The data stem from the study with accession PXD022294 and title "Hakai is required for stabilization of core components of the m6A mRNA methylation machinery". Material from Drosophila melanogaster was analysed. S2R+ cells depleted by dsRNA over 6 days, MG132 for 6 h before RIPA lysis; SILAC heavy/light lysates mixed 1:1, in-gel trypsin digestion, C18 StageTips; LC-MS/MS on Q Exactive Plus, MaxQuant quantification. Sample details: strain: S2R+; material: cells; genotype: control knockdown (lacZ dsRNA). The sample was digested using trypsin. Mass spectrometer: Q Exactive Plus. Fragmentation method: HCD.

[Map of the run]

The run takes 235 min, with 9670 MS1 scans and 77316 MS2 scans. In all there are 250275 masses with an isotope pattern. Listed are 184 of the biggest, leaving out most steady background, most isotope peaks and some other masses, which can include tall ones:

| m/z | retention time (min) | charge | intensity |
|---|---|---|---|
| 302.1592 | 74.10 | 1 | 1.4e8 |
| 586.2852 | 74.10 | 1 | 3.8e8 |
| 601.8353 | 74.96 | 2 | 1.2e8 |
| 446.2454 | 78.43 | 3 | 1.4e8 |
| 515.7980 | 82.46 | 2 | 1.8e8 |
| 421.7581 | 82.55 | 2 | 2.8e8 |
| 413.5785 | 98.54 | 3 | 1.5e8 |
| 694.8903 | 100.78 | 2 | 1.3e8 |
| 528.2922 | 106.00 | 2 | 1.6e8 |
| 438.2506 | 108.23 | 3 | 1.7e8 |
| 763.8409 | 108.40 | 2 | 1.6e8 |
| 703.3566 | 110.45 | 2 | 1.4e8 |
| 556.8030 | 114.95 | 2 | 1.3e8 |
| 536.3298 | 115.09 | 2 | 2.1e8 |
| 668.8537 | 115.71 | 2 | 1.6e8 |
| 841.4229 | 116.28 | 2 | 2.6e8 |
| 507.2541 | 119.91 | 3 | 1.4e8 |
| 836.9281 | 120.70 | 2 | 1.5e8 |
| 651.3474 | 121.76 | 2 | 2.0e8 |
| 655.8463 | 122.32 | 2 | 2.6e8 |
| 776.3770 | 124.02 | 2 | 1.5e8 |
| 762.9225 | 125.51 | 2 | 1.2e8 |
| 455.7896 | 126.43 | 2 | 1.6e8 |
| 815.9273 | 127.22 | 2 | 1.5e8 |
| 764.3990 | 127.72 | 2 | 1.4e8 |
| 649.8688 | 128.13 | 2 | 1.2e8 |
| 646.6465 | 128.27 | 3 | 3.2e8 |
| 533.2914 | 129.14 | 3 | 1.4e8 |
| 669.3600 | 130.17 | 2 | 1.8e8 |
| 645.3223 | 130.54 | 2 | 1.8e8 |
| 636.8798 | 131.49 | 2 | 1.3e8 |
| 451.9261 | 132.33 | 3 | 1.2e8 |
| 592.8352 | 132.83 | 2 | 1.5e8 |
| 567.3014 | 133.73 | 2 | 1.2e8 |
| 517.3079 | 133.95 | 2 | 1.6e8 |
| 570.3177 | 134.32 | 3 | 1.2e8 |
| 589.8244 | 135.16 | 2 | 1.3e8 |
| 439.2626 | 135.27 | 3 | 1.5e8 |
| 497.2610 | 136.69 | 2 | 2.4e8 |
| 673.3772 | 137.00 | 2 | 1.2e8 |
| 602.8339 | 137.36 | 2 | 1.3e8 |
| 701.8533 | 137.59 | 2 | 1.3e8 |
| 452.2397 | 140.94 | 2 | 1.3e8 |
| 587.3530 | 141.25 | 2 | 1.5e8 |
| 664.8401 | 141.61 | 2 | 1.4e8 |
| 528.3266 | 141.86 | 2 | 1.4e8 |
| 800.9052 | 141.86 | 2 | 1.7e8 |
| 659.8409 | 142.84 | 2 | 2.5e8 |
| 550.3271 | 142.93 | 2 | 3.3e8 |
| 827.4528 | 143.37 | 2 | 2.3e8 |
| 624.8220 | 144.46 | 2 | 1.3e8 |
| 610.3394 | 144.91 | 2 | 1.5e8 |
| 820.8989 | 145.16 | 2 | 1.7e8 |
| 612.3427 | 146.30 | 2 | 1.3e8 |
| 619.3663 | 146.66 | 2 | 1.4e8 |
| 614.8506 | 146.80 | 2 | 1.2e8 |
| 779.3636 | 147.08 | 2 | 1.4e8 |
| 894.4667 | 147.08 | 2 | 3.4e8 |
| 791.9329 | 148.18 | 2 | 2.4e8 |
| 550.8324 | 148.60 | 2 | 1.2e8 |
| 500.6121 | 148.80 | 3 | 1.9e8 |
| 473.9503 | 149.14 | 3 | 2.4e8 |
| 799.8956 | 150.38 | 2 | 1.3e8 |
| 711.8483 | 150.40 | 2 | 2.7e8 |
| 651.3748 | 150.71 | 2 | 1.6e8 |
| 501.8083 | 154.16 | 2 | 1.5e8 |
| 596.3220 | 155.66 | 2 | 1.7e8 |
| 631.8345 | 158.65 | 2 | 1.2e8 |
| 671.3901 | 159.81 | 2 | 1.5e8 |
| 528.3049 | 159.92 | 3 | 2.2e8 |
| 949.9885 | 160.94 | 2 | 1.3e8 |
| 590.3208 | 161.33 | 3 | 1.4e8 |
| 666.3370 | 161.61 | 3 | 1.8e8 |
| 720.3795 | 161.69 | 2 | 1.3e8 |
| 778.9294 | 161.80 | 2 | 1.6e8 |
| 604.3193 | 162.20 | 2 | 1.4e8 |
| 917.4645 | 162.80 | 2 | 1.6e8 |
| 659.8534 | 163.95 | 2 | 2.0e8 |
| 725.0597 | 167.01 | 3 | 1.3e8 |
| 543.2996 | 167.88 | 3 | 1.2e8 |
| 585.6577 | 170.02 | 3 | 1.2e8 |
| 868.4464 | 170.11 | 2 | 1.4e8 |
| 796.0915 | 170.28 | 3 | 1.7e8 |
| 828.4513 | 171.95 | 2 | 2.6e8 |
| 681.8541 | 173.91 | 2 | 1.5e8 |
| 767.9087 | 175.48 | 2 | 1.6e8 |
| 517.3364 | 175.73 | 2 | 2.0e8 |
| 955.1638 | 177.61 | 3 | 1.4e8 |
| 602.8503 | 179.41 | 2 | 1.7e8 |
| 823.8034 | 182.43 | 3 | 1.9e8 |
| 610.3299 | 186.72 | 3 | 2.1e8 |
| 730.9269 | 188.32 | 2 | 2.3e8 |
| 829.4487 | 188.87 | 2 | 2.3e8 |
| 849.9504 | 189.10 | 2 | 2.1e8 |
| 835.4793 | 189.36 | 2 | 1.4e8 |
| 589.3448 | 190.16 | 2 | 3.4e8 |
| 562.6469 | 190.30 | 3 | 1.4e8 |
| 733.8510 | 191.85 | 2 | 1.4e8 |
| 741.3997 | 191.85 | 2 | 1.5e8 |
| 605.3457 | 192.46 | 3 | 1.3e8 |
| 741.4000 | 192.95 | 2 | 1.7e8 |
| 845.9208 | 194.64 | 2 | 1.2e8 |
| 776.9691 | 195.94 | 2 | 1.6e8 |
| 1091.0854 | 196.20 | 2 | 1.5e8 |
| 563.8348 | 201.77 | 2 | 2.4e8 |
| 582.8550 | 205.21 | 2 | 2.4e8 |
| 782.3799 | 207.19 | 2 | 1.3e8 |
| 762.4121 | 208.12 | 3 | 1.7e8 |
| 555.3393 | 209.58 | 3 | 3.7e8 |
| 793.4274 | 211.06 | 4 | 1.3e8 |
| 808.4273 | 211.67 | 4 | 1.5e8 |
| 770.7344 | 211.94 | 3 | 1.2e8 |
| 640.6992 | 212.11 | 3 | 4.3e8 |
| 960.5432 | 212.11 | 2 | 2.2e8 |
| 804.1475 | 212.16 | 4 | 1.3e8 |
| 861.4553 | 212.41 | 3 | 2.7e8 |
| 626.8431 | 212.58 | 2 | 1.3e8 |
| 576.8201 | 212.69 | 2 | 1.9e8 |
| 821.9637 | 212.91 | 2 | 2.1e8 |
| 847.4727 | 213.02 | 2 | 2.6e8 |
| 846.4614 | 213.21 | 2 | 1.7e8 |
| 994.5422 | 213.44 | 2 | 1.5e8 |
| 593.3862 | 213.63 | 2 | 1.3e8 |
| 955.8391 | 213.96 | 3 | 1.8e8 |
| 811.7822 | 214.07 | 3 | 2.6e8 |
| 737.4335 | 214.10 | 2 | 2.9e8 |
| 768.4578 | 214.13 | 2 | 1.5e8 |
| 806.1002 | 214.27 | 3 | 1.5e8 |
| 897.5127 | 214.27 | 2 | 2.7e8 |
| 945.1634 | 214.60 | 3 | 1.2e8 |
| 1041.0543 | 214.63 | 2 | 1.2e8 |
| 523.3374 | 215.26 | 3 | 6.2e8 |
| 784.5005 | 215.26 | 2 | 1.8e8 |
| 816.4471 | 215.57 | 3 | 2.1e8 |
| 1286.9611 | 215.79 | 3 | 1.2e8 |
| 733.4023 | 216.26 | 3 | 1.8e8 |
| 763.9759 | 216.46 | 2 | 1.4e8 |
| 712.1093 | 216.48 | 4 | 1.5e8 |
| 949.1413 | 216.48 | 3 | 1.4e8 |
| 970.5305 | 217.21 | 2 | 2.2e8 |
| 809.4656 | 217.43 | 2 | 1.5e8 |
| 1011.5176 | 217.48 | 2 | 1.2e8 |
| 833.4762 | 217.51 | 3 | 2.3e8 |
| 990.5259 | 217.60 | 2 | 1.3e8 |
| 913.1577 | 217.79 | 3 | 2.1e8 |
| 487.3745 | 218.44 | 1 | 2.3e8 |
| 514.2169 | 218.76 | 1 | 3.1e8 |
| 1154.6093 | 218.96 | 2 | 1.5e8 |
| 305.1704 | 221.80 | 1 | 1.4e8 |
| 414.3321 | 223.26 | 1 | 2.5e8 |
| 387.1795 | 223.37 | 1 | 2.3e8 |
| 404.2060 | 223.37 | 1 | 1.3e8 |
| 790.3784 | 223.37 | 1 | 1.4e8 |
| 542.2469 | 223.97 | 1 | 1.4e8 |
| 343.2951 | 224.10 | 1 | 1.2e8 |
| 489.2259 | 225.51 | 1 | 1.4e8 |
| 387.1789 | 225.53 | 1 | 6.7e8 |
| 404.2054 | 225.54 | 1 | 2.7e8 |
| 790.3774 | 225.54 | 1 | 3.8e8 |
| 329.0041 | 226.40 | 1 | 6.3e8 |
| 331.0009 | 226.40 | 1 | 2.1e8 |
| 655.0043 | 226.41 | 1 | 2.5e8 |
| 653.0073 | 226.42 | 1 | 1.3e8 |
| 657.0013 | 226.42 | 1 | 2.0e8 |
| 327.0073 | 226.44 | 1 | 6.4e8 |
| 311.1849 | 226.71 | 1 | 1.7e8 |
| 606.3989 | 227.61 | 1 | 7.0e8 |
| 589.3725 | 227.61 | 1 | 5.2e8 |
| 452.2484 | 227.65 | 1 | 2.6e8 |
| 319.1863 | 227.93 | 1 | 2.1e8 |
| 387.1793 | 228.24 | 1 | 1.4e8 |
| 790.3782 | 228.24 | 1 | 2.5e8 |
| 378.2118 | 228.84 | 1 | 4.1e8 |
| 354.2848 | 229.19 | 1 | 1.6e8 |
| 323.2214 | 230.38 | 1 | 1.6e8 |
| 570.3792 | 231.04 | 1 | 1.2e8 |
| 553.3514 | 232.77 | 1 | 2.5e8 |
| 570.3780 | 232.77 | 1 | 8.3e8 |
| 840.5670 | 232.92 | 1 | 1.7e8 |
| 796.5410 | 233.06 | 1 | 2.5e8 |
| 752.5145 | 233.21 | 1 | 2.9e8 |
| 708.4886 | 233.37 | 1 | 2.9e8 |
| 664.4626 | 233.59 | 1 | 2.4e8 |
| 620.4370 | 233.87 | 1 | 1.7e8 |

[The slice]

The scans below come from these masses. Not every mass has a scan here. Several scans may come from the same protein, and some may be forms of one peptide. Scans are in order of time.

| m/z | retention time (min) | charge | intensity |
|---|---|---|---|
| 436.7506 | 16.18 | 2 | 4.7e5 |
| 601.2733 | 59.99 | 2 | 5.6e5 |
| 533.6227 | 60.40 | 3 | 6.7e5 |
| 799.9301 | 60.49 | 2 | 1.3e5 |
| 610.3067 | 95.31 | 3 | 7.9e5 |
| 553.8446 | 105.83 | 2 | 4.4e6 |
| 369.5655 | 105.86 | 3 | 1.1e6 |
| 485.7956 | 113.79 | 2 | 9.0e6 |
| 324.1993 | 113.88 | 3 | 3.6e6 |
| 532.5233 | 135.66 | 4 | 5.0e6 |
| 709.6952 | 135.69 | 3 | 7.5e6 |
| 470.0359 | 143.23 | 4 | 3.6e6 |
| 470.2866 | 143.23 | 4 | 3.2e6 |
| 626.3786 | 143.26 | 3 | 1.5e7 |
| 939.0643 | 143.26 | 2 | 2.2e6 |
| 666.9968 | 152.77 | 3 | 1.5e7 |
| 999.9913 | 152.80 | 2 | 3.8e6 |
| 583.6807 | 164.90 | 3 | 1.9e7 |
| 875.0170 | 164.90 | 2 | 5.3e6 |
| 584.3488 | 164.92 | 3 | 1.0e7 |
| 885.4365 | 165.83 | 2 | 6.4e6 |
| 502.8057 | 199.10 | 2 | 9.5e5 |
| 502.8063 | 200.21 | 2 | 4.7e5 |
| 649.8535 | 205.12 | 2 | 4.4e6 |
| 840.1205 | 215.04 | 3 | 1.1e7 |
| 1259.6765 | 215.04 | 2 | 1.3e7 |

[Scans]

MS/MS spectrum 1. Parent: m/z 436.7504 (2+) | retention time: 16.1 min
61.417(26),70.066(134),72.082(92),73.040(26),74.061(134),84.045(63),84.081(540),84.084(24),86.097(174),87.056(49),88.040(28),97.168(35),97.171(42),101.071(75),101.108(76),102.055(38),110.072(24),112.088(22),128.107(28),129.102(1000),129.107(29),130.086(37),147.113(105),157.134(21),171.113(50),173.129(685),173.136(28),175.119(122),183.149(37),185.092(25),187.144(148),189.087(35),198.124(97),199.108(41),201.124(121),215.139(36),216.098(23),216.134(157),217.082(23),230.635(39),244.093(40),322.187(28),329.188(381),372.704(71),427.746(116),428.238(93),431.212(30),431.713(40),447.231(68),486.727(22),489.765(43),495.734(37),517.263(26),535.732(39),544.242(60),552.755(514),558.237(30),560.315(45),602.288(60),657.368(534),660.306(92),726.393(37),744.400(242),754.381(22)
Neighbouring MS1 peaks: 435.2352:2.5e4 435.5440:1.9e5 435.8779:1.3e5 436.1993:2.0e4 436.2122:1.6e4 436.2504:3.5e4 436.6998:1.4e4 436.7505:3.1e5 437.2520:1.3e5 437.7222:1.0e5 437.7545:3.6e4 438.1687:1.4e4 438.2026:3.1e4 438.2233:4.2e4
Shortlist:
* KSPLNSAR (0.90)
Source protein: Nuclear pore complex protein Nup154 (Nup154, Q9V463)
Fragment assignments: y1 (175.119), y4 (447.231), y5 (560.315), y6 (657.368), y6++ (329.188), y7 (744.400), y7++ (372.704), b2 (216.134), y7-H2O (726.393), b2-H2O (198.124), b2-NH3 (199.108), a1 (101.108), parent-H2O++ (427.746), parent-NH3++ (428.238), immonium P (70.066), immonium K-NH3 (84.081), immonium L/I (86.097), immonium N (87.056), immonium R-NH3 (112.088)

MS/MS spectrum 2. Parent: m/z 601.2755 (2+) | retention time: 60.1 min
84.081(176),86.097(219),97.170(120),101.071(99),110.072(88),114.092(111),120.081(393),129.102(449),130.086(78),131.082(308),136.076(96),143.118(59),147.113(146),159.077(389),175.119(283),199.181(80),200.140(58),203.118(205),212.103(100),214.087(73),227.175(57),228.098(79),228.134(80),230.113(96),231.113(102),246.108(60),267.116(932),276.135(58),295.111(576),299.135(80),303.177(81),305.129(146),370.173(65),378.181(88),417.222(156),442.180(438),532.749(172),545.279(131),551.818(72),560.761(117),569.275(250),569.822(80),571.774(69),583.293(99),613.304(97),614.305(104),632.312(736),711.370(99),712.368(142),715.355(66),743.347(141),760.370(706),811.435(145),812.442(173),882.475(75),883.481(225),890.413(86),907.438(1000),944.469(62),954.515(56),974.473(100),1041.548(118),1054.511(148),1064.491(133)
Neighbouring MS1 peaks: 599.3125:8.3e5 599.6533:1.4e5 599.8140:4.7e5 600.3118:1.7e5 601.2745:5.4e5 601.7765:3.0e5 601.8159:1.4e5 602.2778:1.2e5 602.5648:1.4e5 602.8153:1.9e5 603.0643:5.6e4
Shortlist:
* M[Oxidation]FFQSQNQR (0.99)
Source protein: Nuclear pore complex protein Nup154 (Nup154, Q9V463)
Fragment assignments: y1 (175.119), y2 (303.177), y3 (417.222), y4 (545.279), y5 (632.312), y6 (760.370), y7 (907.438), y8 (1054.511), b2 (295.111), b3 (442.180), y5-H2O (614.305), y6-NH3 (743.347), y7-NH3 (890.413), b2-CH4SO (231.113), b3-CH4SO (378.181), a2 (267.116), parent-CH4SO++ (569.275), int. FQ (276.135), immonium Q (101.071), immonium F (120.081)

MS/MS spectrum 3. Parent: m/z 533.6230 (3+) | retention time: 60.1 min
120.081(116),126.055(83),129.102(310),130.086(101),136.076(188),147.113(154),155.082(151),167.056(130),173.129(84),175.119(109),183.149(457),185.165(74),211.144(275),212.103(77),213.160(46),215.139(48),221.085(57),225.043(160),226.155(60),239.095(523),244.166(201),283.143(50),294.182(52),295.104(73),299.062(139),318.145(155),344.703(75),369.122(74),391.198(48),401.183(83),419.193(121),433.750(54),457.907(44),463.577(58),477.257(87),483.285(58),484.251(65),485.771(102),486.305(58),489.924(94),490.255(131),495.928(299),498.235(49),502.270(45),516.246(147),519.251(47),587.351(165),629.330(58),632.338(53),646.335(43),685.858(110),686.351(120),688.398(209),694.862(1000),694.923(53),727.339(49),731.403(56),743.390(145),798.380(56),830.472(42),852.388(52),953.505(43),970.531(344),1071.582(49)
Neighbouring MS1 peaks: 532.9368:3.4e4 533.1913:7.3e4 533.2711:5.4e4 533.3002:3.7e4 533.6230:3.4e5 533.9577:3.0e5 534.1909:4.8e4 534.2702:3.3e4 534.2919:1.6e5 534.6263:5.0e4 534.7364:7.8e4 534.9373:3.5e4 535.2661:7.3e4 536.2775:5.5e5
Shortlist:
* LPPGYTPNATTNKPK (0.99)
Source protein: Nuclear pore complex protein Nup154 (Nup154, Q9V463)
Fragment assignments: y1 (147.113), y2 (244.166), y4 (486.305), y5 (587.351), y5++ (294.182), y6 (688.398), y6++ (344.703), y9 (970.531), y9++ (485.771), y10 (1071.582), y12++ (646.335), y13++ (694.862), y13+++ (463.577), y14++ (743.390), y14+++ (495.928), b2 (211.144), b6 (629.330), y1-H2O (129.102), y1-NH3 (130.086), y2-H2O (226.155), y9-NH3 (953.505), y9-NH3++ (477.257), y13-H2O++ (685.858), y13-NH3++ (686.351), a2 (183.149), int. PG (155.082), int. PN (212.103), int. PNA (283.143), int. PGY (318.145), int. PGYT (419.193), int. PPGYT (516.246), immonium Y (136.076)

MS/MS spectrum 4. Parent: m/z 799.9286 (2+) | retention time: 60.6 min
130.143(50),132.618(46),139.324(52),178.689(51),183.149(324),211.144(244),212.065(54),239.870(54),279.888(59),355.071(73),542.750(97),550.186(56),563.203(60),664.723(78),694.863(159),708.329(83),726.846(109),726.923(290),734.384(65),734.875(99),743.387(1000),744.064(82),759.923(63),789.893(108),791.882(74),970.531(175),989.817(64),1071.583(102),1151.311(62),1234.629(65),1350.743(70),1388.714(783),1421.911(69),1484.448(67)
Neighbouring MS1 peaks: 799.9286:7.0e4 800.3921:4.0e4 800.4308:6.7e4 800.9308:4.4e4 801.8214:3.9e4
Same neutral mass as scan 3, at another charge and at about the same time. Recurring here: scan 3's b2, y9, y10, y13++ and y14++.
Shortlist:
* LPPGYTPNATTNKPK (0.90)
Source protein: Nuclear pore complex protein Nup154 (Nup154, Q9V463)
Fragment assignments: y9 (970.531), y10 (1071.583), y11 (1234.629), y13 (1388.714), y13++ (694.863), y14++ (743.387), b2 (211.144), y14-H2O++ (734.384), y14-NH3++ (734.875), a2 (183.149)

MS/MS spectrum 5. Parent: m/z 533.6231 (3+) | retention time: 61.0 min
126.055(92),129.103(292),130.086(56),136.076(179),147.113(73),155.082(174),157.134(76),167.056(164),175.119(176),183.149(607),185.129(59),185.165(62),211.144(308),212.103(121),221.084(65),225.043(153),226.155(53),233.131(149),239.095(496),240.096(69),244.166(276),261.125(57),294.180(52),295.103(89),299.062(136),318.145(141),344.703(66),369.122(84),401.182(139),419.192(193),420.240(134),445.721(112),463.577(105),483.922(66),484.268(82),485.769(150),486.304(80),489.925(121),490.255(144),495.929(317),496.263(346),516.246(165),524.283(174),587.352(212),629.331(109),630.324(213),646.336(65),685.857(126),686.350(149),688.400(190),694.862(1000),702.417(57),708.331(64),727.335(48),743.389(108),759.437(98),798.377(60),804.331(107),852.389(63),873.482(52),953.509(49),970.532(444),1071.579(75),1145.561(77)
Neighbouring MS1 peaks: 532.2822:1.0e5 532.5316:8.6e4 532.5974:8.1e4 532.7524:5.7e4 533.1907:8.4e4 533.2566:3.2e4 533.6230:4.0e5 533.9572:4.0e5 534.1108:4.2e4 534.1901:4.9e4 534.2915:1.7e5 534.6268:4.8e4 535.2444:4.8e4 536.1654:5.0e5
The same precursor as scan 3. Recurring here: that scan's y9, y9++, y10, y12++, y13++, y13+++, y14++ and y14+++.
Shortlist:
* LPPGYTPNATTNKPK (0.99)
Source protein: Nuclear pore complex protein Nup154 (Nup154, Q9V463)
Fragment assignments: y1 (147.113), y2 (244.166), y4 (486.304), y5 (587.352), y5++ (294.180), y6 (688.400), y6++ (344.703), y7 (759.437), y8 (873.482), y9 (970.532), y9++ (485.769), y10 (1071.579), y12++ (646.336), y13++ (694.862), y13+++ (463.577), y14++ (743.389), y14+++ (495.929), b2 (211.144), b6 (629.331), y1-H2O (129.103), y1-NH3 (130.086), y2-H2O (226.155), y9-NH3 (953.509), y13-H2O++ (685.857), y13-NH3++ (686.350), a2 (183.149), int. PG (155.082), int. PN (212.103), int. PGY (318.145), int. PGYT (419.192), int. PPGYT (516.246), immonium Y (136.076), y14+++ isotope (496.263)

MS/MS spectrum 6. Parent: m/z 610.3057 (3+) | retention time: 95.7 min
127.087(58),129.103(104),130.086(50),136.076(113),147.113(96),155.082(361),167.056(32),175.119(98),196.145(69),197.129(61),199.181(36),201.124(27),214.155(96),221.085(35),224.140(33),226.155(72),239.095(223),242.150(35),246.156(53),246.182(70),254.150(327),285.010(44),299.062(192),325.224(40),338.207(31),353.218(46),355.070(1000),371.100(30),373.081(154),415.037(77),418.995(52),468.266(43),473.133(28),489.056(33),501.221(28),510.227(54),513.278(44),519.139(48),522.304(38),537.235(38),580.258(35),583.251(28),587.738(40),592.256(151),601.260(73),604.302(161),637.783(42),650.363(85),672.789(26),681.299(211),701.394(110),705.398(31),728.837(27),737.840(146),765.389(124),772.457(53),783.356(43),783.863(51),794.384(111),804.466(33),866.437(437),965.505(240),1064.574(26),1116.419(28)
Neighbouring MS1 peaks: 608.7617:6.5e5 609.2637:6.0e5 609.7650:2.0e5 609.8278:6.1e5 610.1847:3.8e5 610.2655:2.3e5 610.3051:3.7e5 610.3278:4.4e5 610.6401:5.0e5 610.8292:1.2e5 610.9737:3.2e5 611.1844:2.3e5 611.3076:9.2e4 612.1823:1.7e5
Shortlist:
* QILLSC[Nethylmaleimide]NGPHHEEVK (0.90)
Source protein: Nuclear pore complex protein Nup154 (Nup154, Q9V463)
Fragment assignments: y1 (147.113), y2 (246.182), y10++ (637.783), y11++ (681.299), y12++ (737.840), y13++ (794.384), b2 (242.150), y1-H2O (129.103), y1-NH3 (130.086), y11-NH3++ (672.789), y12-H2O++ (728.837), b2-H2O (224.140), b3-NH3 (338.207), b13-H2O++ (783.356), a2 (214.155), parent-H2O+++ (604.302), int. PHHE (501.221), b13-H2O++ isotope (783.863)

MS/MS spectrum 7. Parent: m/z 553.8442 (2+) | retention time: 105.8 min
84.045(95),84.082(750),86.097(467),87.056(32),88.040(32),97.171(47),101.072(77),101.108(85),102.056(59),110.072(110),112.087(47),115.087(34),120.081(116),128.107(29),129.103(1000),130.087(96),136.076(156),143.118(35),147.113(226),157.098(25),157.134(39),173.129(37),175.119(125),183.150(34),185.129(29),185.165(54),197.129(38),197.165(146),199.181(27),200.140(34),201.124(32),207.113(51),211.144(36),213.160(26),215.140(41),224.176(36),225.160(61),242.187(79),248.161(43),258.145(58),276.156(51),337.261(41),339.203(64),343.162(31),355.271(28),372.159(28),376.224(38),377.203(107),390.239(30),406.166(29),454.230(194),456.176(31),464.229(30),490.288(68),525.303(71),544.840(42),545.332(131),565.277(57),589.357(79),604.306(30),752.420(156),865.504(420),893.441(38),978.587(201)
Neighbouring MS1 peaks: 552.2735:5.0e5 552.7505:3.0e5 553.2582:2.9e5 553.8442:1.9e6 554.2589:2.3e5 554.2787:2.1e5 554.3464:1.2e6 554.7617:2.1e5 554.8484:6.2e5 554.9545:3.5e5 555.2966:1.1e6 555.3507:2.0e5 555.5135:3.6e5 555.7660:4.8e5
Shortlist:
* KLLYVLTEK (0.99)
Source protein: Nuclear pore complex protein Nup154 (Nup154, Q9V463)
Fragment assignments: y1 (147.113), y2 (276.156), y3 (377.203), y4 (490.288), y5 (589.357), y6 (752.420), y7 (865.504), y8 (978.587), b2 (242.187), b3 (355.271), y1-H2O (129.103), y1-NH3 (130.087), y2-H2O (258.145), b2-H2O (224.176), b2-NH3 (225.160), b3-H2O (337.261), a1 (101.108), parent-H2O++ (544.840), parent-NH3++ (545.332), int. LYV (376.224), int. LLY (390.239), immonium E-H2O (84.045), immonium K-NH3 (84.082), immonium L/I (86.097), immonium E (102.056), immonium Y (136.076)

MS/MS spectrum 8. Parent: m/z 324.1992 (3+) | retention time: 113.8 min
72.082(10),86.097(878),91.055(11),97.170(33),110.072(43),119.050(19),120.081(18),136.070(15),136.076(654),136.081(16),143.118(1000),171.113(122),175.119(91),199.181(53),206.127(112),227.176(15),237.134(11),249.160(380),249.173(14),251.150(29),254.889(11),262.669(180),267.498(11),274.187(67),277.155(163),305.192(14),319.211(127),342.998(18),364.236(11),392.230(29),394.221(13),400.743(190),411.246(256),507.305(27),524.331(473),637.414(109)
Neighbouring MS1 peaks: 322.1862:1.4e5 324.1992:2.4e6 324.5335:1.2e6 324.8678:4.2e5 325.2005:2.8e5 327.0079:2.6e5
Shortlist:
* GLYLLHVR (0.99)
Source protein: Nuclear pore complex protein Nup154 (Nup154, Q9V463)
Fragment assignments: y1 (175.119), y2 (274.187), y3 (411.246), y3++ (206.127), y4 (524.331), y4++ (262.669), y5 (637.414), y5++ (319.211), y6++ (400.743), y6+++ (267.498), y7+++ (305.192), b2 (171.113), y3-NH3 (394.221), y4-NH3 (507.305), y6-NH3++ (392.230), a2 (143.118), int. LL-CO (199.181), int. LL (227.176), int. HV (237.134), int. LY-CO (249.160), int. LH (251.150), int. LY (277.155), int. LLH (364.236), immonium V (72.082), immonium L/I (86.097), immonium H (110.072), immonium Y (136.076)

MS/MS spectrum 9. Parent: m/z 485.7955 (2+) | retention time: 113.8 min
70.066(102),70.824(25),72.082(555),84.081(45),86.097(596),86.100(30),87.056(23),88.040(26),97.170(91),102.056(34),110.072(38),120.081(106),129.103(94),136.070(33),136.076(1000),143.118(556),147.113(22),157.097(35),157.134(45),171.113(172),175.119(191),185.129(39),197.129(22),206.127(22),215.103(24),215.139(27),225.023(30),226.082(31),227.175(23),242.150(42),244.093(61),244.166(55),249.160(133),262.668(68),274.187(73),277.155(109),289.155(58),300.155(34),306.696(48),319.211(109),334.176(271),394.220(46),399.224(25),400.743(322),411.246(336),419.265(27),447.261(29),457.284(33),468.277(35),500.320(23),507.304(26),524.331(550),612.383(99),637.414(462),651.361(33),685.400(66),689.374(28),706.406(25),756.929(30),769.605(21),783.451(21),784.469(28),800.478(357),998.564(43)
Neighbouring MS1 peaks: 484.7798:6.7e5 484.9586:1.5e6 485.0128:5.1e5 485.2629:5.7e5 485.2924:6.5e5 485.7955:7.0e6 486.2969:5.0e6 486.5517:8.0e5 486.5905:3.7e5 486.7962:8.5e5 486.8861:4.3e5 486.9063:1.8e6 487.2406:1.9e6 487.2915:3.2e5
The same neutral mass as scan 8, at another charge and at about the same time. Recurring here: that scan's y1, y2, y3, y4, y4++, y5, y5++ and y6++.
Shortlist:
* GLYLLHVR (0.99)
Source protein: Nuclear pore complex protein Nup154 (Nup154, Q9V463)
Fragment assignments: y1 (175.119), y2 (274.187), y3 (411.246), y4 (524.331), y4++ (262.668), y5 (637.414), y5++ (319.211), y6 (800.478), y6++ (400.743), y7++ (457.284), b2 (171.113), b3 (334.176), b4 (447.261), y3-NH3 (394.220), y4-NH3 (507.304), y6-NH3 (783.451), a2 (143.118), a4 (419.265), int. LL (227.175), int. LY-CO (249.160), int. LY (277.155), immonium V (72.082), immonium L/I (86.097), immonium H (110.072), immonium Y (136.076)
Likely co-fragmented peptide: VGIAIDVVGQAGKPK [z=3] - y1 (147.113), b2 (157.097), y2 (244.166), y5 (500.320), y7 (685.400), y8 (784.469), y10 (998.564)

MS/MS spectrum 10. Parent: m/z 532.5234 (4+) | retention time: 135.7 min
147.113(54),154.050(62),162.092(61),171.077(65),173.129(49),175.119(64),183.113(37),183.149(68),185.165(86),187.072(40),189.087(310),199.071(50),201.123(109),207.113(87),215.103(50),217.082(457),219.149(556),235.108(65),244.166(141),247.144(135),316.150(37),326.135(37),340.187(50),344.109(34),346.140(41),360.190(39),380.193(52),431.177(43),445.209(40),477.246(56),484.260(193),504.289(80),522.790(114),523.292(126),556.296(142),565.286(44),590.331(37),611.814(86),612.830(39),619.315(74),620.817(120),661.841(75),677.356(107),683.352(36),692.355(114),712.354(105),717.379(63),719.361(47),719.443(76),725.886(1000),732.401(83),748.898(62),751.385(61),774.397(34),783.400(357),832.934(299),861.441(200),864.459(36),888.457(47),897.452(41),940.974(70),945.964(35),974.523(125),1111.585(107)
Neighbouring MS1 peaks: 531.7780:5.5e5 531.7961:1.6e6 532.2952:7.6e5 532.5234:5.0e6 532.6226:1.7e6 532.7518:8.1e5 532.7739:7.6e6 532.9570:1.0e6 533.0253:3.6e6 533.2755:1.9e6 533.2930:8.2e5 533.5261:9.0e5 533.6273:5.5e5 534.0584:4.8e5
Shortlist:
* VFSEVDPIEHIEIDNSRK (0.99)
Source protein: Nuclear pore complex protein Nup154 (Nup154, Q9V463)
Fragment assignments: y1 (147.113), y4 (504.289), y5 (619.315), y5+++ (207.113), y6 (732.401), y7 (861.441), y8 (974.523), y9 (1111.585), y9++ (556.296), y10++ (620.817), y11++ (677.356), y12++ (725.886), y12+++ (484.260), y13++ (783.400), y14++ (832.934), y15++ (897.452), y16++ (940.974), b2 (247.144), y10-H2O++ (611.814), y12-NH3++ (717.379), y13-H2O++ (774.397), y15-H2O++ (888.457), b4-H2O (445.209), a2 (219.149), int. SE-CO (189.087), int. SE-H2O (199.071), int. VD (215.103), int. SE (217.082), int. FS (235.108), int. SEV (316.150), int. PIE (340.187), int. IEH (380.193), int. SEVD (431.177), int. PIEH (477.246), int. PIEHI (590.331)

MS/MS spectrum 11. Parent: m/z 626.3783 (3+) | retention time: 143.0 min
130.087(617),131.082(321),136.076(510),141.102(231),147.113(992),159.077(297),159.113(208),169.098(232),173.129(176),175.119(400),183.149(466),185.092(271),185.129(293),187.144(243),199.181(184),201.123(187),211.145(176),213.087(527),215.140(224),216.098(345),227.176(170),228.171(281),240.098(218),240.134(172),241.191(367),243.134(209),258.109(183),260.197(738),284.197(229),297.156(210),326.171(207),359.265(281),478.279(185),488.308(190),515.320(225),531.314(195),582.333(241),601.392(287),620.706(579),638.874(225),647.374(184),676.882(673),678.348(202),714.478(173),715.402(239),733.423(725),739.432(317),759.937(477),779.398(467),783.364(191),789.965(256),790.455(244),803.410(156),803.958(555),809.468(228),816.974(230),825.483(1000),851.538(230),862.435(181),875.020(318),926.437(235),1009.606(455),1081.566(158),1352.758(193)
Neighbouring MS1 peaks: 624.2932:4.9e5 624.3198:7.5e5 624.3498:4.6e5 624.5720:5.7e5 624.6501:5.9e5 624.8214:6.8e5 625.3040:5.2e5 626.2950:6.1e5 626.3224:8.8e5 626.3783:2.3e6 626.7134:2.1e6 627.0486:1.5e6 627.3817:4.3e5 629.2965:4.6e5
Shortlist:
* KVALLTNQGTHIIEVLK (0.99)
Source protein: Nuclear pore complex protein Nup154 (Nup154, Q9V463)
Fragment assignments: y1 (147.113), y2 (260.197), y3 (359.265), y4 (488.308), y5 (601.392), y6 (714.478), y7 (851.538), y9 (1009.606), y12 (1352.758), y12++ (676.882), y13++ (733.423), y14++ (789.965), y15++ (825.483), y16++ (875.020), b2 (228.171), b11++ (582.333), b12++ (638.874), b14++ (759.937), b15++ (809.468), y1-NH3 (130.087), y15-NH3++ (816.974), b2-NH3 (211.145), b3-H2O++ (141.102), parent-NH3+++ (620.706), int. GT-CO (131.082), int. GT (159.077), int. AL (185.129), int. LT-CO (187.144), int. LL-CO (199.181), int. LT (215.140), int. TN (216.098), int. LL (227.176), int. IE (243.134), int. VAL (284.197)

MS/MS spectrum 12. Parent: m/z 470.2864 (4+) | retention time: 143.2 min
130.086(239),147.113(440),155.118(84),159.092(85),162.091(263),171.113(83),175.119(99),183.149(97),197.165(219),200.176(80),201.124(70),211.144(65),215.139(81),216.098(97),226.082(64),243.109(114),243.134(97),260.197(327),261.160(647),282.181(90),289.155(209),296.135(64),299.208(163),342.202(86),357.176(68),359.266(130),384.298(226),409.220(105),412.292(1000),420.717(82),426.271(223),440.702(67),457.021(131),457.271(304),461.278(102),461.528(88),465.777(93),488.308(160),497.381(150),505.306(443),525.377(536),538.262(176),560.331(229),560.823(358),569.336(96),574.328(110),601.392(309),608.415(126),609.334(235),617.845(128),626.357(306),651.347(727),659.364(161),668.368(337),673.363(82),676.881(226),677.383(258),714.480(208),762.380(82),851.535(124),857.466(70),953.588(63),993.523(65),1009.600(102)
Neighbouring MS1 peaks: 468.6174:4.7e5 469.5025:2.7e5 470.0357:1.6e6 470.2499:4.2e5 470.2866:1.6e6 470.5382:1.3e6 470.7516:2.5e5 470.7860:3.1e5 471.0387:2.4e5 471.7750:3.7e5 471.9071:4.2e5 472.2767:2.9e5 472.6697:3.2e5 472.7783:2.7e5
Shortlist:
* KVALLTNQGTHIIEVLK at M+1 (0.99)
Source protein: Nuclear pore complex protein Nup154 (Nup154, Q9V463)
Fragment assignments: y1 (147.113), y2 (260.197), y3 (359.266), y4 (488.308), y5 (601.392), y6 (714.480), y7 (851.535), y7++ (426.271), y9 (1009.600), y9++ (505.306), y10++ (569.336), y11++ (626.357), y12++ (676.881), b3 (299.208), b4 (412.292), b5 (525.377), y1-NH3 (130.086), y10-H2O++ (560.331), y10-NH3++ (560.823), y11-NH3++ (617.845), y12-NH3++ (668.368), b2-NH3 (211.144), b3-NH3 (282.181), b6-H2O (608.415), a2 (200.176), a4 (384.298), a5 (497.381), parent-NH3++++ (465.777), int. VA (171.113), int. LT (215.139), int. TN (216.098), int. NQ (243.109), int. IE (243.134), int. GTH (296.135), int. IEV (342.202), int. GTHI (409.220), y12++ isotope (677.383)

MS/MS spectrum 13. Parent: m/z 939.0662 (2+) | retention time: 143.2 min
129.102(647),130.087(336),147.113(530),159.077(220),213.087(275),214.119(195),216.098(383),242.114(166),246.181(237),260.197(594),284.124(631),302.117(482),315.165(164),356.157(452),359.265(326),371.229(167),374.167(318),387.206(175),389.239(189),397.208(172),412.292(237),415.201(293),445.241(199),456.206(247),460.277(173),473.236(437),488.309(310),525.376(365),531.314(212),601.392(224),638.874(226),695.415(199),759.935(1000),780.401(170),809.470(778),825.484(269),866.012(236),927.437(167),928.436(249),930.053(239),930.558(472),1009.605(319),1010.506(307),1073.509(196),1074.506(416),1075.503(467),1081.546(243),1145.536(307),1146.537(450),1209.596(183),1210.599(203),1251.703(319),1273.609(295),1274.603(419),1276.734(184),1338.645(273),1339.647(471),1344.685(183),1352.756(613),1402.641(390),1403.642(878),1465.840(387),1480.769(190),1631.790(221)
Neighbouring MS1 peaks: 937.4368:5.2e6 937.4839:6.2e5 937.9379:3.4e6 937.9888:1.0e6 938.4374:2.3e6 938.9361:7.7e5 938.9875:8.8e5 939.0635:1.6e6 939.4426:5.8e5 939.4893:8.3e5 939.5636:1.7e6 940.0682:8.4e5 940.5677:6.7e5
Same neutral mass as scan 11, in a different charge state and at about the same time. The peaks in common include scan 11's y1, y2, y3, y4, y5, y9, y12 and y15++.
Shortlist:
* KVALLTNQGTHIIEVLK (0.99)
Source protein: Nuclear pore complex protein Nup154 (Nup154, Q9V463)
Fragment assignments: y1 (147.113), y2 (260.197), y3 (359.265), y4 (488.309), y5 (601.392), y9 (1009.605), y11 (1251.703), y12 (1352.756), y13 (1465.840), y15++ (825.484), b4 (412.292), b5 (525.376), b12 (1276.734), b12++ (638.874), b13++ (695.415), b14++ (759.935), b15++ (809.470), b16++ (866.012), y1-H2O (129.102), y1-NH3 (130.087), parent-H2O++ (930.053), parent-NH3++ (930.558)

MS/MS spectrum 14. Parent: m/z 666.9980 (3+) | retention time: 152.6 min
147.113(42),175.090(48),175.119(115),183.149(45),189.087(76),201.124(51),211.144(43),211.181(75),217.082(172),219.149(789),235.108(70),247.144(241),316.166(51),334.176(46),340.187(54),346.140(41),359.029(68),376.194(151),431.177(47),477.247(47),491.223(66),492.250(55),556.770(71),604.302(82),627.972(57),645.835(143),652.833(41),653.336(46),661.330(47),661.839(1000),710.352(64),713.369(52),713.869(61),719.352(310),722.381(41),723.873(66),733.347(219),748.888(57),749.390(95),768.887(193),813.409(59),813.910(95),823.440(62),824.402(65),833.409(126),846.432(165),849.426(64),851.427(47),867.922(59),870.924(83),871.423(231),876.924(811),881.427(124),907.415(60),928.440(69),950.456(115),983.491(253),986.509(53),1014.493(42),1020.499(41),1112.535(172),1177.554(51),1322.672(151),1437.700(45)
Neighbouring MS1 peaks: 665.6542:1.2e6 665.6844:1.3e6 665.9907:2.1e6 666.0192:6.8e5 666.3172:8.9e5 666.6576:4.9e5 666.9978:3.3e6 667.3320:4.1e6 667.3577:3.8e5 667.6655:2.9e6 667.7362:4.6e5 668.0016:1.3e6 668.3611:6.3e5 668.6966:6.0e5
Against scan 10, this peptide measures about 128.09 Da lighter. The peaks in common include scan 10's b2. Moved by the same mass: that scan's y4 to 376.194 (y3 here), y5 to 491.223 (y4 here), y6 to 604.302 (y5 here), y7 to 733.347 (y6 here), y8 to 846.432 (y7 here).
Shortlist:
* VFSEVDPIEHIEIDNSR (0.99)
Source protein: Nuclear pore complex protein Nup154 (Nup154, Q9V463)
Fragment assignments: y1 (175.119), y3 (376.194), y4 (491.223), y5 (604.302), y6 (733.347), y7 (846.432), y8 (983.491), y8++ (492.250), y9 (1112.535), y9++ (556.770), y11 (1322.672), y11++ (661.839), y12 (1437.700), y12++ (719.352), y13++ (768.887), y14++ (833.409), y15++ (876.924), y16++ (950.456), b2 (247.144), b3 (334.176), y11-H2O++ (652.833), y12-H2O++ (710.352), y14-H2O++ (824.402), y15-H2O++ (867.922), b3-H2O (316.166), a2 (219.149), int. PI-CO (183.149), int. SE-CO (189.087), int. PI (211.144), int. SE (217.082), int. FS (235.108), int. PIE (340.187), int. SEVD (431.177), int. PIEH (477.247), y11-H2O++ isotope (653.336)

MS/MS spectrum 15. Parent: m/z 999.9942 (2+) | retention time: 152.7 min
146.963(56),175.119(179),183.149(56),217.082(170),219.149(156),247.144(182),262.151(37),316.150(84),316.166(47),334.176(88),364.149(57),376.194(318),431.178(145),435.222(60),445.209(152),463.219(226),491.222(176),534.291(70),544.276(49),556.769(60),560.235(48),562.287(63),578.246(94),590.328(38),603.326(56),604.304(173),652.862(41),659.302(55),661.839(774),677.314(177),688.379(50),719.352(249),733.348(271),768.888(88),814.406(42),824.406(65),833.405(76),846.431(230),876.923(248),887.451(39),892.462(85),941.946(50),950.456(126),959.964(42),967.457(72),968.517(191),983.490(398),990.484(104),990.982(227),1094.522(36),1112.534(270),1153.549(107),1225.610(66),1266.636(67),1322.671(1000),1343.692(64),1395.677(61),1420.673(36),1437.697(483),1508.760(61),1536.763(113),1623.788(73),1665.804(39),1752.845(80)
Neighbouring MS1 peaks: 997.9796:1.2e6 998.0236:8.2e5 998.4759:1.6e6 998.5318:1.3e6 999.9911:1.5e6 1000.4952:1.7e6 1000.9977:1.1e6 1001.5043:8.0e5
The same neutral mass as scan 14, at another charge and at about the same time. The peaks in common include that scan's y11, y11++, y12, y12++, y13++, y14++, y15++ and y16++.
Shortlist:
* VFSEVDPIEHIEIDNSR (0.99)
Source protein: Nuclear pore complex protein Nup154 (Nup154, Q9V463)
Fragment assignments: y1 (175.119), y2 (262.151), y3 (376.194), y4 (491.222), y5 (604.304), y6 (733.348), y7 (846.431), y8 (983.490), y9 (1112.534), y9++ (556.769), y10 (1225.610), y11 (1322.671), y11++ (661.839), y12 (1437.697), y12++ (719.352), y13 (1536.763), y13++ (768.888), y14 (1665.804), y14++ (833.405), y15 (1752.845), y15++ (876.923), y16++ (950.456), b2 (247.144), b3 (334.176), b4 (463.219), b5 (562.287), b6 (677.314), b8 (887.451), b10 (1153.549), b11 (1266.636), b12 (1395.677), b13 (1508.760), b14 (1623.788), y9-H2O (1094.522), y12-NH3 (1420.673), y14-H2O++ (824.406), y16-NH3++ (941.946), b3-H2O (316.166), b4-H2O (445.209), b5-H2O (544.276), b6-H2O (659.302), a2 (219.149), a4 (435.222), a5 (534.291), parent-H2O++ (990.982), int. SE (217.082), int. SEV (316.150), int. FSE (364.149), int. SEVD (431.178), int. PIEHI (590.328)

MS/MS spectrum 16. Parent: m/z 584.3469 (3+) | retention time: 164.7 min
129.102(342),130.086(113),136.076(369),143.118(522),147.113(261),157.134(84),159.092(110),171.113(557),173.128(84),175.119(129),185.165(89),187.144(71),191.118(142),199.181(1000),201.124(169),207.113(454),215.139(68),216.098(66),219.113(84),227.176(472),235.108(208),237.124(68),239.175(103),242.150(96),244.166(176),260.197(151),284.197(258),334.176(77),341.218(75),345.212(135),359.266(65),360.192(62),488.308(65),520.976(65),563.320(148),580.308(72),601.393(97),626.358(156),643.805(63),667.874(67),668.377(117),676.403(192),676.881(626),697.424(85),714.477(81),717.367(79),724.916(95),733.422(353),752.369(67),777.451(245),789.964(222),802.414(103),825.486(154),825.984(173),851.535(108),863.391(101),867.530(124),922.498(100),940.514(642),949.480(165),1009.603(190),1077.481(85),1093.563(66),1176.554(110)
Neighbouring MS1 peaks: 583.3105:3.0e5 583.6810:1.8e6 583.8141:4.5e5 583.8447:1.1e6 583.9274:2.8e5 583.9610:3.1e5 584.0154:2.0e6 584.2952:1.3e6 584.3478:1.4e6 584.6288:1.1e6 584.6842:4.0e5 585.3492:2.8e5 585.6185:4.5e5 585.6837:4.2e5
Shortlist:
* VALLTNQGTHIIEVLK at M+2 (0.99)
Source protein: Nuclear pore complex protein Nup154 (Nup154, Q9V463)
Fragment assignments: y1 (147.113), y2 (260.197), y3 (359.266), y4 (488.308), y5 (601.393), y6 (714.477), y7 (851.535), y9 (1009.603), y11++ (626.358), y12++ (676.881), y13++ (733.422), y14++ (789.964), y15++ (825.486), b2 (171.113), b3 (284.197), y1-H2O (129.102), y1-NH3 (130.086), y12-H2O++ (667.874), y13-NH3++ (724.916), a2 (143.118), y12-H2O++ isotope (668.377), y15++ isotope (825.984)

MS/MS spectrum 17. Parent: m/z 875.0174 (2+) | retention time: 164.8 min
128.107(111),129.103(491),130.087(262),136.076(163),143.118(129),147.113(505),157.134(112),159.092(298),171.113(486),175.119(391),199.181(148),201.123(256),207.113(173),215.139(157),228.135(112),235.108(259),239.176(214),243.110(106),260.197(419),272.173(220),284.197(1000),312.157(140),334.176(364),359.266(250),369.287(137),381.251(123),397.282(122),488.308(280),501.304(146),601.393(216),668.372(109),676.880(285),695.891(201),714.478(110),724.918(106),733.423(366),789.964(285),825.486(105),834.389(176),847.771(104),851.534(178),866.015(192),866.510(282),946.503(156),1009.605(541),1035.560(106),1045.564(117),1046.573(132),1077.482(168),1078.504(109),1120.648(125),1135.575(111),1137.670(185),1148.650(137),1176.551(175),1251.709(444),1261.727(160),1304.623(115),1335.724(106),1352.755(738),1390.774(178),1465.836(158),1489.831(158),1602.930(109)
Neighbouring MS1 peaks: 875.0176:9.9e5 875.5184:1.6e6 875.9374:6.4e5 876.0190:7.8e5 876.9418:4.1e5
Against scan 11, this peptide measures about 128.09 Da lighter. Recurring here: that scan's y6, y7, y9, y12, y12++, y13++, y14++ and y15++. Moved by the same mass, divided by the ion's charge: scan 11's b14++ to 695.891 (b13++ here).
Shortlist:
* VALLTNQGTHIIEVLK (0.99)
Source protein: Nuclear pore complex protein Nup154 (Nup154, Q9V463)
Fragment assignments: y1 (147.113), y2 (260.197), y3 (359.266), y4 (488.308), y5 (601.393), y6 (714.478), y7 (851.534), y9 (1009.605), y10 (1137.670), y11 (1251.709), y12 (1352.755), y12++ (676.880), y13 (1465.836), y13++ (733.423), y14++ (789.964), y15++ (825.486), b2 (171.113), b3 (284.197), b4 (397.282), b10 (1035.560), b11 (1148.650), b12 (1261.727), b13 (1390.774), b13++ (695.891), b14 (1489.831), b15 (1602.930), y1-H2O (129.103), y1-NH3 (130.087), y12-NH3 (1335.724), y12-NH3++ (668.372), a2 (143.118), a4 (369.287), a11 (1120.648), parent-H2O++ (866.015), parent-NH3++ (866.510), int. LT (215.139), int. NQ (243.110)

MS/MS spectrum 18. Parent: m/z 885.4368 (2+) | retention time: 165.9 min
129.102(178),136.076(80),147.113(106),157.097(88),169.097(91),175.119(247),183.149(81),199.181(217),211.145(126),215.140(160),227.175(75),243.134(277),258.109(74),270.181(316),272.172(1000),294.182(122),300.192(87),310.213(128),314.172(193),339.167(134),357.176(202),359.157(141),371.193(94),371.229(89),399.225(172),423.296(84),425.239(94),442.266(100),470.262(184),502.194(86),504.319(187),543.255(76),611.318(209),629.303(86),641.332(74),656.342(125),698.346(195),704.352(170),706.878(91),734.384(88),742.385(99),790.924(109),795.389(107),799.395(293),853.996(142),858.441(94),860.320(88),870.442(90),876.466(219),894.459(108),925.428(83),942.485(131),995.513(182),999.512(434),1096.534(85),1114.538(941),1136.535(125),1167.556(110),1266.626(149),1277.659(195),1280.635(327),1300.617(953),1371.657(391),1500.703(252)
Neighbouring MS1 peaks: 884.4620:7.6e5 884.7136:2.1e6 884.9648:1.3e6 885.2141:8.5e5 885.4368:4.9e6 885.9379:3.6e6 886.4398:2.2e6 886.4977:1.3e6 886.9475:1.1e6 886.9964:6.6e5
Shortlist:
* GVIEAWDISTSYTTAR (0.99)
Source protein: Nuclear pore complex protein Nup154 (Nup154, Q9V463)
Fragment assignments: y1 (175.119), y5 (611.318), y6 (698.346), y7 (799.395), y9 (999.512), y10 (1114.538), y11 (1300.617), y12 (1371.657), y13 (1500.703), b2 (157.097), b3 (270.181), b4 (399.225), b5 (470.262), b6 (656.342), y10-H2O (1096.534), a2 (129.102), a4 (371.229), a5 (442.266), int. IE-CO (215.140), int. IE (243.134), int. IEA (314.172), int. EAWD (502.194), immonium Y (136.076)

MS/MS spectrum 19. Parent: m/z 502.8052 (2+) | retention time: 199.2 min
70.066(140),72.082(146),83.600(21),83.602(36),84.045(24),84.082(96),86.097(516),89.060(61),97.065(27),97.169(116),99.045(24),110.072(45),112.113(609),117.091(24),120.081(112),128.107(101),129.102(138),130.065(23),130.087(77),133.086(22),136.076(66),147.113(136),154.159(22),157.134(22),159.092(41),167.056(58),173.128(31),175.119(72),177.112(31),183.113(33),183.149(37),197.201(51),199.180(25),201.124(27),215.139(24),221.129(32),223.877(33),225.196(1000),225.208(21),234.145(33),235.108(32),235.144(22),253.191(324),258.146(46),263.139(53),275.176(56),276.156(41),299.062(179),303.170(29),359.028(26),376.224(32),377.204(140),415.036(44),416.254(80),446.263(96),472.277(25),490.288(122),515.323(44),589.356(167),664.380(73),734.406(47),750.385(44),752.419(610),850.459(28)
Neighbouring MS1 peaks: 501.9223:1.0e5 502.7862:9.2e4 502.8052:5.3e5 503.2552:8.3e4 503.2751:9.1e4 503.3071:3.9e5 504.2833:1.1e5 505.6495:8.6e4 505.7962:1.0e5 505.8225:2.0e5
Relative to scan 7, the neutral mass is about 102.08 Da lighter. Recurring here: scan 7's y1, y2, y3, y4, y5 and y6. Moved by the same mass: scan 7's b3 to 253.191 (b2 here).
Shortlist:
* [Delta:H(2)C(2)]-LLYVLTEK (0.80)
Source protein: Nuclear pore complex protein Nup154 (Nup154, Q9V463), if the peptide is right
Fragment assignments: y1 (147.113), y2 (276.156), y3 (377.204), y4 (490.288), y5 (589.356), y6 (752.419), b2 (253.191), b3 (416.254), b4 (515.323), y1-H2O (129.102), y1-NH3 (130.087), y2-H2O (258.146), y4-H2O (472.277), y6-H2O (734.406), a1 (112.113), a2 (225.196), int. LT (215.139), int. YV-CO (235.144), int. YV (263.139), int. LYV (376.224), immonium V (72.082), immonium E-H2O (84.045), immonium K-NH3 (84.082), immonium L/I (86.097), immonium Y (136.076)

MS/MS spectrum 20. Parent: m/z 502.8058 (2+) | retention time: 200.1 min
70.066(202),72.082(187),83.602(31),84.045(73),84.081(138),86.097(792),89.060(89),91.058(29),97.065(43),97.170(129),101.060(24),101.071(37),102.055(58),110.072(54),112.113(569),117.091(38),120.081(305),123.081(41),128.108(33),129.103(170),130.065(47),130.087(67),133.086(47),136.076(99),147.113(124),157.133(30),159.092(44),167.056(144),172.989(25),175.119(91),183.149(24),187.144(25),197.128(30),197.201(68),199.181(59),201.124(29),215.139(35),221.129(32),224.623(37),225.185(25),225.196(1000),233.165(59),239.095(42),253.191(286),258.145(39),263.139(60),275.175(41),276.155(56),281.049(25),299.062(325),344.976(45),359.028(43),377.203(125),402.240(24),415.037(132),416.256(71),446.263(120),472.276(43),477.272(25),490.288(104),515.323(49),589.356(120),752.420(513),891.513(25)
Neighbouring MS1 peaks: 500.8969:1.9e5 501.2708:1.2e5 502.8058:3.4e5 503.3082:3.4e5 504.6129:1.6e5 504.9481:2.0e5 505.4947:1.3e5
Shortlist: unknown

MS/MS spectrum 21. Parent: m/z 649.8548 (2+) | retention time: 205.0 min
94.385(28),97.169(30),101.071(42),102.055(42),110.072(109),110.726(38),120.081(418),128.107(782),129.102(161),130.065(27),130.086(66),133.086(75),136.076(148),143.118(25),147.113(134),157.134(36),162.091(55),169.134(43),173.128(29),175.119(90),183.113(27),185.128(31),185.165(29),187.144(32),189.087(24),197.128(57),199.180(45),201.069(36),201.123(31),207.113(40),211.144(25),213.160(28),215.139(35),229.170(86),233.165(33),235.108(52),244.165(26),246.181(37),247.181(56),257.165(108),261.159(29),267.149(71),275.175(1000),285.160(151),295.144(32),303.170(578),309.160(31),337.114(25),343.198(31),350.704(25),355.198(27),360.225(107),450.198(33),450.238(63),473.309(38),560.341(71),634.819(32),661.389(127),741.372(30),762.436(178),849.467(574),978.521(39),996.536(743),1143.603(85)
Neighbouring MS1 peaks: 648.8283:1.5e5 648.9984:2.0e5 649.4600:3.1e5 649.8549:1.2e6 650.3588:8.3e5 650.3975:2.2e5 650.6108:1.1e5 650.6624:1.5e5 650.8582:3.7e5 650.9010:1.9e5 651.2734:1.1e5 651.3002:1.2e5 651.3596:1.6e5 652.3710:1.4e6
Shortlist:
* [Acetyl]-LFFSTTSLNVK (0.85)
Source protein: Nuclear pore complex protein Nup154 (Nup154, Q9V463)
Fragment assignments: y1 (147.113), y2 (246.181), y3 (360.225), y4 (473.309), y5 (560.341), y6 (661.389), y7 (762.436), y8 (849.467), y9 (996.536), y10 (1143.603), b2 (303.170), b3 (450.238), y1-H2O (129.102), y1-NH3 (130.086), y3-NH3 (343.198), y9-H2O (978.521), b2-H2O (285.160), a1 (128.107), a2 (275.175), int. SL-CO (173.128), int. SL-H2O (183.113), int. ST (189.087), int. SL (201.123), int. FS-CO (207.113), int. FS (235.108), int. FF-CO (267.149), int. FF (295.144), immonium F (120.081)

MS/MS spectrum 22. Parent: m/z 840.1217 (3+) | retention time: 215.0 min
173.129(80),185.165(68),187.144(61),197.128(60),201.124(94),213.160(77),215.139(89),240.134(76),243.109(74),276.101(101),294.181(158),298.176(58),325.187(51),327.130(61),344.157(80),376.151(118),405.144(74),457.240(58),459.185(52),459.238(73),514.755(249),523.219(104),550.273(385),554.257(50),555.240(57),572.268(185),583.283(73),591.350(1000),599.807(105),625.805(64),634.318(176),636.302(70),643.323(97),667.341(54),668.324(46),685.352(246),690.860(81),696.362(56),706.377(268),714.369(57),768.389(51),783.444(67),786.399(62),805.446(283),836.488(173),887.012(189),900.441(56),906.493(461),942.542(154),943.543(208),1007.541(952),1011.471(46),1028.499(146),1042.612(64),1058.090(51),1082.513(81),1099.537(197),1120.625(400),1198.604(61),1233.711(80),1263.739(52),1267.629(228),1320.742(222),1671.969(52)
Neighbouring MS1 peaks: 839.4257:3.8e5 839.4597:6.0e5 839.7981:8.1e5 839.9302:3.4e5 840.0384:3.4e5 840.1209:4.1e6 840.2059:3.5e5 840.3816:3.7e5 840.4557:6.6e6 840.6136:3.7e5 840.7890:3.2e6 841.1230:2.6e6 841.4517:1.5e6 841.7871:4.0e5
Shortlist:
* ITQNDITNQAVSLITTVDPSIFK (0.99)
Source protein: Nuclear pore complex protein Nup154 (Nup154, Q9V463)
Fragment assignments: y2 (294.181), y5 (591.350), y6 (706.377), y7 (805.446), y8 (906.493), y9 (1007.541), y10 (1120.625), y11 (1233.711), y12 (1320.742), b2 (215.139), b4 (457.240), b5 (572.268), b6 (685.352), b7 (786.399), b8 (900.441), b9 (1028.499), b10 (1099.537), b11 (1198.604), b2-H2O (197.128), b3-H2O (325.187), b5-H2O (554.257), b5-NH3 (555.240), b6-H2O (667.341), b6-NH3 (668.324), b7-H2O (768.389), b9-NH3 (1011.471), b10-NH3 (1082.513), b12-H2O (1267.629), a2 (187.144), int. SL-CO (173.129), int. SL (201.124), int. QN (243.109), int. PSI (298.176), int. TQN (344.157), int. TQND (459.185)

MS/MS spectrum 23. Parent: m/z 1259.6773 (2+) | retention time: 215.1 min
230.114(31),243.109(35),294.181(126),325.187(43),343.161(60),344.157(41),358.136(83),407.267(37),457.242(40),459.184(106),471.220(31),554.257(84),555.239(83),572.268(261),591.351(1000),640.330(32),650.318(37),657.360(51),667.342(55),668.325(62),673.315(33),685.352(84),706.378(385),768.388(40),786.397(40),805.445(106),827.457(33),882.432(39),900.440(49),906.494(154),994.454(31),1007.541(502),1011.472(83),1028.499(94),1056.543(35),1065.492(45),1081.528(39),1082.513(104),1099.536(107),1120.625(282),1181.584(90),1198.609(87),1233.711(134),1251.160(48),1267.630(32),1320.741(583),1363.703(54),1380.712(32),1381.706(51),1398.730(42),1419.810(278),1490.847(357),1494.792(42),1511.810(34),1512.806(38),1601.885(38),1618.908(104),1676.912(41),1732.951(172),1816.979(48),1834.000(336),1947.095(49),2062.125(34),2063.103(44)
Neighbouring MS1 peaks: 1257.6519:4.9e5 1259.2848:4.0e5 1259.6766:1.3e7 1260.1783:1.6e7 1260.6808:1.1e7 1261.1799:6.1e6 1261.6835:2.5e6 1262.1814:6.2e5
Same neutral mass as scan 22, in a different charge state and at about the same time. Recurring here: scan 22's y5, y6, y7, y8, y9, y10, y11 and y12.
Shortlist:
* ITQNDITNQAVSLITTVDPSIFK (0.99)
Source protein: Nuclear pore complex protein Nup154 (Nup154, Q9V463)
Fragment assignments: y2 (294.181), y3 (407.267), y5 (591.351), y6 (706.378), y7 (805.445), y8 (906.494), y9 (1007.541), y10 (1120.625), y11 (1233.711), y12 (1320.741), y13 (1419.810), y14 (1490.847), y15 (1618.908), y16 (1732.951), y17 (1834.000), y18 (1947.095), y19 (2062.125), b4 (457.242), b5 (572.268), b6 (685.352), b7 (786.397), b8 (900.440), b9 (1028.499), b10 (1099.536), b11 (1198.609), b13 (1398.730), b14 (1511.810), y15-NH3 (1601.885), y17-NH3 (1816.979), b3-H2O (325.187), b5-H2O (554.257), b5-NH3 (555.239), b6-H2O (667.342), b6-NH3 (668.325), b7-H2O (768.388), b8-H2O (882.432), b9-NH3 (1011.472), b10-H2O (1081.528), b10-NH3 (1082.513), b11-NH3 (1181.584), b12-H2O (1267.630), b13-H2O (1380.712), b13-NH3 (1381.706), b14-NH3 (1494.792), a6 (657.360), parent-NH3++ (1251.160), int. TQ (230.114), int. QN (243.109), int. NDI (343.161), int. TQN (344.157), int. QND (358.136), int. TQND (459.184), int. QNDI (471.220), b14 isotope (1512.806)

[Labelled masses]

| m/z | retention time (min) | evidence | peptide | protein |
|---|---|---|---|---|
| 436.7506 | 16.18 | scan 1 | KSPLNSAR | Nup154 |
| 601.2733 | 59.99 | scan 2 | M[Oxidation]FFQSQNQR | Nup154 |
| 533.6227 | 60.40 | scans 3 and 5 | LPPGYTPNATTNKPK | Nup154 |
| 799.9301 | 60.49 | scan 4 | LPPGYTPNATTNKPK | Nup154 |
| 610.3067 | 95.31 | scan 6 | QILLSC[Nethylmaleimide]NGPHHEEVK | Nup154 |
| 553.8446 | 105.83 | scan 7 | KLLYVLTEK | Nup154 |
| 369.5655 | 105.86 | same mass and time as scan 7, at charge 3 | KLLYVLTEK | Nup154 |
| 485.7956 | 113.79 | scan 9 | GLYLLHVR | Nup154 |
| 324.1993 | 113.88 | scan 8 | GLYLLHVR | Nup154 |
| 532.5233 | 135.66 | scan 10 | VFSEVDPIEHIEIDNSRK | Nup154 |
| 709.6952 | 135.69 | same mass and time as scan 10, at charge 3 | VFSEVDPIEHIEIDNSRK | Nup154 |
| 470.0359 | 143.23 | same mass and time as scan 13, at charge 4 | KVALLTNQGTHIIEVLK | Nup154 |
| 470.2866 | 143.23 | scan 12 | KVALLTNQGTHIIEVLK at M+1 | Nup154 |
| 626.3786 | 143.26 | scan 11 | KVALLTNQGTHIIEVLK | Nup154 |
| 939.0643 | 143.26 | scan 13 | KVALLTNQGTHIIEVLK | Nup154 |
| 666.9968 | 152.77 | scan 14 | VFSEVDPIEHIEIDNSR | Nup154 |
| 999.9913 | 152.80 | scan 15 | VFSEVDPIEHIEIDNSR | Nup154 |
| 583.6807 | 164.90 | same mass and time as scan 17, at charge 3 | VALLTNQGTHIIEVLK | Nup154 |
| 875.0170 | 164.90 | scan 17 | VALLTNQGTHIIEVLK | Nup154 |
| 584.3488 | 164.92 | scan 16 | VALLTNQGTHIIEVLK at M+2 | Nup154 |
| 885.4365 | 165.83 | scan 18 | GVIEAWDISTSYTTAR | Nup154 |
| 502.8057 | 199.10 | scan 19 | [Delta:H(2)C(2)]-LLYVLTEK (uncertain) | Nup154, if the peptide is right |
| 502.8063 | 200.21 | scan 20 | no label | - |
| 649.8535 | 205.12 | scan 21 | [Acetyl]-LFFSTTSLNVK | Nup154 |
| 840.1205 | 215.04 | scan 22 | ITQNDITNQAVSLITTVDPSIFK | Nup154 |
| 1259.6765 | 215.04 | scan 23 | ITQNDITNQAVSLITTVDPSIFK | Nup154 |

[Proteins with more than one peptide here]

- Scans 1, 2, 3, 4, 5, 6, 7, 8, 9, 10, 11, 12, 13, 14, 15, 16, 17, 18, 21, 22 and 23: 13 peptides of Nuclear pore complex protein Nup154 (Nup154, Q9V463). These scans cover residues 250-291, 296-318, 346-356, 391-413, 480-487, 491-507 and 514-537 of its 1365 residues. Scan 19 may belong here too.